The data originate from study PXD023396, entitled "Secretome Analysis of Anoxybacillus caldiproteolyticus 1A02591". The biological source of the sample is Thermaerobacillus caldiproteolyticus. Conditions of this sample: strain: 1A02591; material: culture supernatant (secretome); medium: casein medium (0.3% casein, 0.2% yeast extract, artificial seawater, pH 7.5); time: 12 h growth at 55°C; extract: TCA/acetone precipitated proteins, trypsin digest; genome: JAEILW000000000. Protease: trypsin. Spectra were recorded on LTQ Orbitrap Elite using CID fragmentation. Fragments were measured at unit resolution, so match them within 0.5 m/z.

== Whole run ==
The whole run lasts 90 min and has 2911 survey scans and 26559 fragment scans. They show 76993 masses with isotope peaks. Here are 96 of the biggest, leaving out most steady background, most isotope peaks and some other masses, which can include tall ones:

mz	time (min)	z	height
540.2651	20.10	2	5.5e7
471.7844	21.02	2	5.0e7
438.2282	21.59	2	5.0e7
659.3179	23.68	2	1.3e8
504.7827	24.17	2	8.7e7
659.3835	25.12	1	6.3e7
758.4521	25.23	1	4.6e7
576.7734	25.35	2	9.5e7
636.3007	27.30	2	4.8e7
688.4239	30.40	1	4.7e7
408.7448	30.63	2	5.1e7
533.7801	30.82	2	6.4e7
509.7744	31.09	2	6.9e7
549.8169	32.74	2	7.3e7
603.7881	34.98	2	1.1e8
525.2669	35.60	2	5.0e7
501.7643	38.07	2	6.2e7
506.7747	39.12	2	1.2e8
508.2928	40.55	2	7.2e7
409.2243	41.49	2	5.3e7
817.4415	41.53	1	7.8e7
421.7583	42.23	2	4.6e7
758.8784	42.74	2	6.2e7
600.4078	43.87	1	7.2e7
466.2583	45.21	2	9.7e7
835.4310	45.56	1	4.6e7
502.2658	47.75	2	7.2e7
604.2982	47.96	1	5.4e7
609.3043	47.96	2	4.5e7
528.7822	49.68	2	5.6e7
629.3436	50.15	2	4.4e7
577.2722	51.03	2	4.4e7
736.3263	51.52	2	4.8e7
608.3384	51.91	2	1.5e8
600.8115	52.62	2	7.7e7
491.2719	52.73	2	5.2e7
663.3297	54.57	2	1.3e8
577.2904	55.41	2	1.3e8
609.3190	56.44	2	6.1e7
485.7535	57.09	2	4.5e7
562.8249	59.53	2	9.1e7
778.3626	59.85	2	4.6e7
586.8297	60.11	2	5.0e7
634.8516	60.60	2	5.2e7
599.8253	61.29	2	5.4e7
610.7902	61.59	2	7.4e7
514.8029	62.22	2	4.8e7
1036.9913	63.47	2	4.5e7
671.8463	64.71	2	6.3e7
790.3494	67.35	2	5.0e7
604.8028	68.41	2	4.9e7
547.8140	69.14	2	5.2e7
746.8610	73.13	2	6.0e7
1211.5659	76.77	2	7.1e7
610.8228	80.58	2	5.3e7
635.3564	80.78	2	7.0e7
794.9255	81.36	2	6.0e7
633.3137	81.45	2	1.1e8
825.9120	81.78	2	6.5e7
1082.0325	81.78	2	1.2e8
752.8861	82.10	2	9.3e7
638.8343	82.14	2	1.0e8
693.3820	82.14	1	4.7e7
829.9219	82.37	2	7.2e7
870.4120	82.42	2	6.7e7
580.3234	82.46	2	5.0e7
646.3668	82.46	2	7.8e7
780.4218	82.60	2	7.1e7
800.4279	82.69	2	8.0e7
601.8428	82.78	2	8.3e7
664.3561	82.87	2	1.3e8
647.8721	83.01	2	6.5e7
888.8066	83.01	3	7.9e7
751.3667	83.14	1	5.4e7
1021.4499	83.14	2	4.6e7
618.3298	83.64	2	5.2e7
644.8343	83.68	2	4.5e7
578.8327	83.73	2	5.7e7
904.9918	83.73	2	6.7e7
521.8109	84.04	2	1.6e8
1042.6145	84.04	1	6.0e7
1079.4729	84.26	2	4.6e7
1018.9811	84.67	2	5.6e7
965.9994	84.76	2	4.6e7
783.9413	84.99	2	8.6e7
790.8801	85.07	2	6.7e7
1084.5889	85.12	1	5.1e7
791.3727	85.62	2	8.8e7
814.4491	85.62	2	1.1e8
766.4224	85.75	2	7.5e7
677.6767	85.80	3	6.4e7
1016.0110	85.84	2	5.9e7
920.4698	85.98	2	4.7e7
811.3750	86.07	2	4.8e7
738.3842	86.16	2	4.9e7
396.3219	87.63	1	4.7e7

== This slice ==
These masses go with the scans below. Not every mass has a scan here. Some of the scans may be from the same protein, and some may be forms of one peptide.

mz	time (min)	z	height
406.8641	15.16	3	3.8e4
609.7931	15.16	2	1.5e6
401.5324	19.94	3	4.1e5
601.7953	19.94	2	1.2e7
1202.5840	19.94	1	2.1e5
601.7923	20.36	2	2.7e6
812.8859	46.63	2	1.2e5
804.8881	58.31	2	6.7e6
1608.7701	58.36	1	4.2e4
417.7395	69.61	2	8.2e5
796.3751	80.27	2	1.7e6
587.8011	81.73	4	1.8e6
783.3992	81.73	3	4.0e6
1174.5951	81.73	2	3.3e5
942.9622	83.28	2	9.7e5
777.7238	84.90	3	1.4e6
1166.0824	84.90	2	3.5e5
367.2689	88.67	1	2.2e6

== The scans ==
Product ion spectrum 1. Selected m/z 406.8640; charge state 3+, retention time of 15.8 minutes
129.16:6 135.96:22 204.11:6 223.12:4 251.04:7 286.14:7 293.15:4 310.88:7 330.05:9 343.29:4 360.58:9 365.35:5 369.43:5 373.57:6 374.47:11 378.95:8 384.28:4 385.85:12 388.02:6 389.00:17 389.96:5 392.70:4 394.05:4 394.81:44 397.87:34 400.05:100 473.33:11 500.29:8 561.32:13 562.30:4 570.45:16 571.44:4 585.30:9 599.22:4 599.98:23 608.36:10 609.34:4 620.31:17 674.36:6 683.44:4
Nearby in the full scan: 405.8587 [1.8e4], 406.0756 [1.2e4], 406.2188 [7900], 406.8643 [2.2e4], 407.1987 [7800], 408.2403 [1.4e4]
Call: KQENVM[Oxidation]DNPK (strong)
Fragment assignments:
473.33: y4
620.31: y5
310.88: y5^2+
360.58: y6^2+
500.29: b4
599.22: b5

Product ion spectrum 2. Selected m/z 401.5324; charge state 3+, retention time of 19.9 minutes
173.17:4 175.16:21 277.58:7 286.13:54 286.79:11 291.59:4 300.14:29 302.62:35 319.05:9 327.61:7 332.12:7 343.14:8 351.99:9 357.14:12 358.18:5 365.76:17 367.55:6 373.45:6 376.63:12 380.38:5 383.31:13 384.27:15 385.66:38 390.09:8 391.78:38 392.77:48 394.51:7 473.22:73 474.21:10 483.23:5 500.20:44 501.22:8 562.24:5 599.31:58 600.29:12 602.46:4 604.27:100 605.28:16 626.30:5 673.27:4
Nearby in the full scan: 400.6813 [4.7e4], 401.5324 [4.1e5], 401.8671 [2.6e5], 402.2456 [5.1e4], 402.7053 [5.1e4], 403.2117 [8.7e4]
Against scan 1, the neutral mass is about 15.99 Da lighter. Recurring here: that scan's b4, b5 and y4. Shifted by that mass, divided by the ion's charge: scan 1's y5 to 604.27, y5^2+ to 302.62.
Call: KQENVMDNPK (strong)
Fragment assignments:
473.22: y4
604.27: y5
302.62: y5^2+
351.99: y6^2+
500.20: b4
599.31: b5
300.14: b5^2+
365.76: b6^2+
343.14: y6-H2O^2+
483.23: b4-NH3
474.21: y4 iso1
501.22: b4 iso1
600.29: b5 iso1
605.28: y5 iso1

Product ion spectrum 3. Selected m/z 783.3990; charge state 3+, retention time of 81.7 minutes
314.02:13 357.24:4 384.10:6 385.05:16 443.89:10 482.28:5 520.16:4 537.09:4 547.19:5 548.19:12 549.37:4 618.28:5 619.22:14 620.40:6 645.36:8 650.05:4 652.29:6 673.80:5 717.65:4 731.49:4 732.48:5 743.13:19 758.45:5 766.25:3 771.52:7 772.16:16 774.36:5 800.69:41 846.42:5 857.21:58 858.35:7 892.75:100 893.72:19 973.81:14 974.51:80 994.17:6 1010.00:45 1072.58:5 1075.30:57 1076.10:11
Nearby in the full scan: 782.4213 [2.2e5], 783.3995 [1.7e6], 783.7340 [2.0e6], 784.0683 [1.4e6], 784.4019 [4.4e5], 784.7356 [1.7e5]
Call: QAMAYAIDNQAVADKLYHGLR (very strong)
Fragment assignments:
482.28: y4
645.36: y5
758.45: y6
443.89: y7^2+
1072.58: y9
743.13: y13^2+
800.69: y14^2+
857.21: y15^2+
892.75: y16^2+
973.81: y17^2+
1010.00: y18^2+
1075.30: y19^2+
314.02: b3-NH3
384.10: b4-H2O
385.05: b4-NH3
547.19: b5-H2O
548.19: b5-NH3
618.28: b6-H2O
619.22: b6-NH3
846.42: b8-H2O
549.37: b5-NH3 iso1
620.40: b6-NH3 iso1

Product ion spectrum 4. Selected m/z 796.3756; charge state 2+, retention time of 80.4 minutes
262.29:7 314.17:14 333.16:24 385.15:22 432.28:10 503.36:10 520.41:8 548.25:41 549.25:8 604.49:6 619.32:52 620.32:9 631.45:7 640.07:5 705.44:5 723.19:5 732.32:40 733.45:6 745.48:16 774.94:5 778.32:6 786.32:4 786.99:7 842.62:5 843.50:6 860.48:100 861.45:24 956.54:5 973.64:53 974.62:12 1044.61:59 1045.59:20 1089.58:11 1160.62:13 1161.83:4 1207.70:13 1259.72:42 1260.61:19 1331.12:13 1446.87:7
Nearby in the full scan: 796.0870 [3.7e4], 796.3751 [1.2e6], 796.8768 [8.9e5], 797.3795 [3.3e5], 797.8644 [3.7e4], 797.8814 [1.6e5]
Call: [Gln->pyro-Glu]-QAMAYAIDNQAVADK (very strong)
Fragment assignments:
262.29: y2
333.16: y3
432.28: y4
503.36: y5
631.45: y6
745.48: y7
860.48: y8
973.64: y9
1044.61: y10
1207.70: y11
604.49: y11^2+
640.07: y12^2+
705.44: y13^2+
314.17: b3
385.15: b4
548.25: b5
619.32: b6
732.32: b7
1089.58: b10
1160.62: b11
1259.72: b12
842.62: y8-H2O
843.50: y8-NH3
956.54: y9-NH3
520.41: a5
549.25: b5 iso1
620.32: b6 iso1
733.45: b7 iso1
861.45: y8 iso1
974.62: y9 iso1
1045.59: y10 iso1
1260.61: b12 iso1

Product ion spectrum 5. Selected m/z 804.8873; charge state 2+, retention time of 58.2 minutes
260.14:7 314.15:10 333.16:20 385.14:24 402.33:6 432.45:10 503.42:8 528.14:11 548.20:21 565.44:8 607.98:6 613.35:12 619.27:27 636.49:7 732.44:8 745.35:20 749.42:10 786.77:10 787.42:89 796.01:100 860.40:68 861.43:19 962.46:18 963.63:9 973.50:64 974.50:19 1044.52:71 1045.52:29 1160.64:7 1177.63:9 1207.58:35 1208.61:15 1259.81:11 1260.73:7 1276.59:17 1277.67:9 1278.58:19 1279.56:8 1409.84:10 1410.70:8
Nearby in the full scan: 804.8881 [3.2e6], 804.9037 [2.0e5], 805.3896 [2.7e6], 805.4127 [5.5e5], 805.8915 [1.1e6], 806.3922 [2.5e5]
Against scan 4, this peptide measures about 17.02 Da heavier. The peaks in common include that scan's y3, y5, y7, y8, y9, y10 and y11. Shifted by that mass: scan 4's b4 to 402.33, b7 to 749.42, b11 to 1177.63, b12 to 1276.59.
Call: QAMAYAIDNQAVADK (very strong)
Fragment assignments:
333.16: y3
503.42: y5
745.35: y7
860.40: y8
973.50: y9
1044.52: y10
1207.58: y11
1278.58: y12
1409.84: y13
402.33: b4
749.42: b7
1177.63: b11
1276.59: b12
613.35: y6-H2O
314.15: b3-NH3
385.14: b4-NH3
548.20: b5-NH3
619.27: b6-NH3
1160.64: b11-NH3
796.01: prec-H2O^2+
861.43: y8 iso1
974.50: y9 iso1
1045.52: y10 iso1
1208.61: y11 iso1
1277.67: b12 iso1
1279.56: y12 iso1
1410.70: y13 iso1

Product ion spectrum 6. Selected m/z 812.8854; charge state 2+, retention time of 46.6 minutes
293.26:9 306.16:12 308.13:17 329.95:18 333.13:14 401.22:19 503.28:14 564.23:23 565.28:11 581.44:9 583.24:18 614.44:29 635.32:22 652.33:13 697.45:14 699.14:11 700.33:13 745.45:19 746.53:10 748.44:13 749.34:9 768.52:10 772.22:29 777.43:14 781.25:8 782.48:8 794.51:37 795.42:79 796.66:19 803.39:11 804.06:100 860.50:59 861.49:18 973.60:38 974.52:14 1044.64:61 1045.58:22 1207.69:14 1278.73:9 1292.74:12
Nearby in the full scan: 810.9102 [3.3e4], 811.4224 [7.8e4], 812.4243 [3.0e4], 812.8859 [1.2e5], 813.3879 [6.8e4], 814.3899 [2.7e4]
Compared with scan 5, this peptide measures about 16.00 Da heavier. Recurring here: scan 5's y3, y5, y7, y8, y9, y10, y11 and y12. Moved by the same mass: that scan's b12 to 1292.74.
Call: QAM[Oxidation]AYAIDNQAVADK (very strong)
Fragment assignments:
333.13: y3
503.28: y5
745.45: y7
860.50: y8
973.60: y9
1044.64: y10
1207.69: y11
1278.73: y12
581.44: b5
652.33: b6
1292.74: b12
614.44: y6-NH3
401.22: b4-NH3
564.23: b5-NH3
635.32: b6-NH3
748.44: b7-NH3
804.06: prec-H2O^2+
565.28: b5-NH3 iso1
746.53: y7 iso1
861.49: y8 iso1
974.52: y9 iso1
1045.58: y10 iso1

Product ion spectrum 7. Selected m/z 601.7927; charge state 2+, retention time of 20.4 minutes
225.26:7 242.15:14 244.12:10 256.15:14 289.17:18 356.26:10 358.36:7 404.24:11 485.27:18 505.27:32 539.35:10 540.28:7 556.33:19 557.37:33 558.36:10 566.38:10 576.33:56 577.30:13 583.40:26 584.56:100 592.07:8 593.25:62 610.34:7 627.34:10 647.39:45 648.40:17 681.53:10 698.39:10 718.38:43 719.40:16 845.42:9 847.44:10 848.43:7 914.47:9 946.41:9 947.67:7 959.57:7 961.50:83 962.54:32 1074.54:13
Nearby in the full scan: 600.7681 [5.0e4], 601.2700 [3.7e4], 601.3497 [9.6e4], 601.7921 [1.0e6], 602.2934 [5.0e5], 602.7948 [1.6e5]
Call: KQENVMDNPK (moderate) or KQEVNMDNPK (very weak)
These differ by one swap of neighbours.
Fragment assignments, taking the likeliest candidate:
244.12: y2
946.41: y8
1074.54: y9
845.42: b7
959.57: b8
593.25: prec-H2O^2+

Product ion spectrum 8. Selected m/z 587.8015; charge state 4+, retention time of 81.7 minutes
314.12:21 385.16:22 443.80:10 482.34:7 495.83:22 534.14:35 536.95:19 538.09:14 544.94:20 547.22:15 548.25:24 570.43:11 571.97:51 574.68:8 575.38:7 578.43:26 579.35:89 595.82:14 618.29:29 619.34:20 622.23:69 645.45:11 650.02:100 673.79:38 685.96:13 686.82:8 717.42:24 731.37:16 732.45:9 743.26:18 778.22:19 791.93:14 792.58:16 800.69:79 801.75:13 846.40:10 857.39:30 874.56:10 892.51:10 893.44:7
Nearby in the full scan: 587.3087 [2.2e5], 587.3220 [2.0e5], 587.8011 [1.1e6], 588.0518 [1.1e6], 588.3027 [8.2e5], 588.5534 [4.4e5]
The same neutral mass as scan 3, at another charge and at about the same time. Shared peaks include that scan's y4, y5, y7^2+, y13^2+, y14^2+, y15^2+ and y16^2+.
Call: QAMAYAIDNQAVADKLYHGLR (very strong)
Fragment assignments:
482.34: y4
645.45: y5
443.80: y7^2+
536.95: y9^2+
622.23: y11^2+
685.96: y12^2+
743.26: y13^2+
495.83: y13^3+
800.69: y14^2+
534.14: y14^3+
857.39: y15^2+
571.97: y15^3+
892.51: y16^2+
650.02: y17^3+
314.12: b3-NH3
385.16: b4-NH3
547.22: b5-H2O
548.25: b5-NH3
618.29: b6-H2O
731.37: b7-H2O
846.40: b8-H2O
544.94: b10-H2O^2+
732.45: b7-H2O iso1

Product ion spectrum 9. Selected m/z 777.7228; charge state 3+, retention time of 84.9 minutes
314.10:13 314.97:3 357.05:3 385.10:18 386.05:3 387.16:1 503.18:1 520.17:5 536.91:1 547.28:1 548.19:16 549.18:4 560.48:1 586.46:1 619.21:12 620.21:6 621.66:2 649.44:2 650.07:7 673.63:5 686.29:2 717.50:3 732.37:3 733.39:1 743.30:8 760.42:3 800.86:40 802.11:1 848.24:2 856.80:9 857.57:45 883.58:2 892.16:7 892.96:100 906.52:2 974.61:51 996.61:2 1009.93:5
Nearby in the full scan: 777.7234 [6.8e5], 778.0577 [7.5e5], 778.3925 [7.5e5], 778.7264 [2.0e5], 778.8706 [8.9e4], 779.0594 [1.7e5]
Relative to scan 3, this peptide measures about 17.03 Da lighter. The peaks in common include that scan's y14^2+, y15^2+ and y16^2+.
Call: [Gln->pyro-Glu]-QAMAYAIDNQAVADKLYHGLR (very strong)
Fragment assignments:
800.86: y14^2+
856.80: y15^2+
892.96: y16^2+
673.63: y18^3+
314.10: b3
385.10: b4
548.19: b5
619.21: b6
732.37: b7
357.05: a4
520.17: a5
386.05: b4 iso1
549.18: b5 iso1
620.21: b6 iso1
733.39: b7 iso1

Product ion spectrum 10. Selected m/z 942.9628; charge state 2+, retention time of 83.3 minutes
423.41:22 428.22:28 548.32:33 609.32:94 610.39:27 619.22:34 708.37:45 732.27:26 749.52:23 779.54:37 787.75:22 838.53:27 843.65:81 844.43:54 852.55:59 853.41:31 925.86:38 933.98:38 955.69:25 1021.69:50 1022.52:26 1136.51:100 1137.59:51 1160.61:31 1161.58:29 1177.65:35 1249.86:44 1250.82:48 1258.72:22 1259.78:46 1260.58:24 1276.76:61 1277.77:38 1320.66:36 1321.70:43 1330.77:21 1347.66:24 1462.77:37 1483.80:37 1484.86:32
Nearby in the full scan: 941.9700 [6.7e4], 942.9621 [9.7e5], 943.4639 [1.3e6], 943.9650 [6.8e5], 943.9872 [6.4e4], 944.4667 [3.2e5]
Against scan 5, this peptide measures about 276.15 Da heavier. Recurring here: that scan's b7, b11 and b12. Moved by the same mass: that scan's y3 to 609.32 (y5 here), y5 to 779.54 (y7 here), y7 to 1021.69 (y9 here), y8 to 1136.51 (y10 here), y9 to 1249.86 (y11 here).
Call: QAMAYAIDNQAVADKLY (very strong)
Fragment assignments:
423.41: y3
609.32: y5
708.37: y6
779.54: y7
1021.69: y9
1136.51: y10
1249.86: y11
1320.66: y12
1483.80: y13
843.65: y15^2+
749.52: b7
1177.65: b11
1276.76: b12
1347.66: b13
1462.77: b14
852.55: b16^2+
548.32: b5-NH3
732.27: b7-NH3
1258.72: b12-H2O
1330.77: b13-NH3
933.98: prec-H2O^2+
610.39: y5 iso1
1022.52: y9 iso1
1137.59: y10 iso1
1277.77: b12 iso1
1484.86: y13 iso1

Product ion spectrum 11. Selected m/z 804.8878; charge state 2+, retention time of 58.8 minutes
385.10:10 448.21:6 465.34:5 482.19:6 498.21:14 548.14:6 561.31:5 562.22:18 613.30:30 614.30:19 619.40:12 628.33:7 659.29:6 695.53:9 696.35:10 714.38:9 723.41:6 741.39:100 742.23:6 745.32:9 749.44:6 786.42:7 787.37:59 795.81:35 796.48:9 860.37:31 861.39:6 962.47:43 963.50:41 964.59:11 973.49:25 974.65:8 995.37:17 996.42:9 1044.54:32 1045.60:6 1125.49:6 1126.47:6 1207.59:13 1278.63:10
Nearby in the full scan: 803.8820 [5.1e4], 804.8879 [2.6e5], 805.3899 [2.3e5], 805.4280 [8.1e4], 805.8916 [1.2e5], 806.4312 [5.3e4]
The same precursor as scan 5. Recurring here: that scan's b7, y7, y8, y9, y10, y11 and y12.
Call: QAMAYAIDNQAVADK (strong)
Fragment assignments:
745.32: y7
860.37: y8
973.49: y9
1044.54: y10
1207.59: y11
1278.63: y12
749.44: b7
613.30: y6-H2O
696.35: y13-H2O^2+
385.10: b4-NH3
548.14: b5-NH3
619.40: b6-NH3
795.81: prec-H2O^2+
861.39: y8 iso1
974.65: y9 iso1
1045.60: y10 iso1

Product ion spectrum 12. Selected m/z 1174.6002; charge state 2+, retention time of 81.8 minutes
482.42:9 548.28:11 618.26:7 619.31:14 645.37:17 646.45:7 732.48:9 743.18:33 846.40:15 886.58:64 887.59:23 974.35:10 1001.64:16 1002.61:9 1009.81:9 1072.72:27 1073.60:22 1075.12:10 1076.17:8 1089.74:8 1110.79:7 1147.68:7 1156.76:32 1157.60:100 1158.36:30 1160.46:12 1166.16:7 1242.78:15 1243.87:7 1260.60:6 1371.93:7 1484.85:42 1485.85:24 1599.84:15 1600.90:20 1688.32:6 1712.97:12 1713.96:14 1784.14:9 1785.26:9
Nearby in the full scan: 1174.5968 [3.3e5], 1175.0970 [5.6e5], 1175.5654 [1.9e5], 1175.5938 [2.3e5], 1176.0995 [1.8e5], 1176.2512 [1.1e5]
The same neutral mass as scan 8, at another charge and at about the same time. Recurring here: scan 8's y4, y5 and y13^2+.
Call: QAMAYAIDNQAVADKLYHGLR (very strong)
Fragment assignments:
482.42: y4
645.37: y5
886.58: y7
1001.64: y8
1072.72: y9
1242.78: y11
1484.85: y13
743.18: y13^2+
1599.84: y14
1712.97: y15
1784.14: y16
974.35: y17^2+
1009.81: y18^2+
1075.12: y19^2+
1110.79: y20^2+
548.28: b5-NH3
618.26: b6-H2O
619.31: b6-NH3
732.48: b7-NH3
846.40: b8-H2O
646.45: y5 iso1
887.59: y7 iso1
1002.61: y8 iso1
1073.60: y9 iso1
1243.87: y11 iso1
1485.85: y13 iso1
1713.96: y15 iso1
1785.26: y16 iso1

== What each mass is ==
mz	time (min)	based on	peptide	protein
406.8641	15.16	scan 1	KQENVM[Oxidation]DNPK	Peptide/nickel transport system substrate-binding protein (A0A7W0C114)
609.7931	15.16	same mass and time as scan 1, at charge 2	KQENVM[Oxidation]DNPK	Peptide/nickel transport system substrate-binding protein (A0A7W0C114)
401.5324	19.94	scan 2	KQENVMDNPK	Peptide/nickel transport system substrate-binding protein (A0A7W0C114)
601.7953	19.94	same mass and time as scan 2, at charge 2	KQENVMDNPK	Peptide/nickel transport system substrate-binding protein (A0A7W0C114)
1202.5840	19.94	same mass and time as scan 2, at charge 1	KQENVMDNPK	Peptide/nickel transport system substrate-binding protein (A0A7W0C114)
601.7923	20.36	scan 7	KQENVMDNPK (uncertain)	Peptide/nickel transport system substrate-binding protein (A0A7W0C114), if the peptide is right
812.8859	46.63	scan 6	QAM[Oxidation]AYAIDNQAVADK	Peptide/nickel transport system substrate-binding protein (A0A7W0C114)
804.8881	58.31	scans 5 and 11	QAMAYAIDNQAVADK	Peptide/nickel transport system substrate-binding protein (A0A7W0C114)
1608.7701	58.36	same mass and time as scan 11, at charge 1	QAMAYAIDNQAVADK	Peptide/nickel transport system substrate-binding protein (A0A7W0C114)
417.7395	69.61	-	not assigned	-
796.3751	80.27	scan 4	[Gln->pyro-Glu]-QAMAYAIDNQAVADK	Peptide/nickel transport system substrate-binding protein (A0A7W0C114)
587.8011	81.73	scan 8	QAMAYAIDNQAVADKLYHGLR	Peptide/nickel transport system substrate-binding protein (A0A7W0C114)
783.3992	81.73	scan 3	QAMAYAIDNQAVADKLYHGLR	Peptide/nickel transport system substrate-binding protein (A0A7W0C114)
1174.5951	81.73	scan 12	QAMAYAIDNQAVADKLYHGLR	Peptide/nickel transport system substrate-binding protein (A0A7W0C114)
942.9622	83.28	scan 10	QAMAYAIDNQAVADKLY	Peptide/nickel transport system substrate-binding protein (A0A7W0C114)
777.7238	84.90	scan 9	[Gln->pyro-Glu]-QAMAYAIDNQAVADKLYHGLR	Peptide/nickel transport system substrate-binding protein (A0A7W0C114)
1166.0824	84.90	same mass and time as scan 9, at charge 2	[Gln->pyro-Glu]-QAMAYAIDNQAVADKLYHGLR	Peptide/nickel transport system substrate-binding protein (A0A7W0C114)
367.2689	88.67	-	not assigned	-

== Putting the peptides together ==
- Scans 1, 2, 3, 4, 5, 6, 8, 9, 10, 11 and 12: 4 peptides of Peptide/nickel transport system substrate-binding protein (HNR31_003217, A0A7W0C114, Thermaerobacillus caldiproteolyticus). These scans cover residues 337-346 and 354-374 of its 597 residues. Scan 7 may belong here too.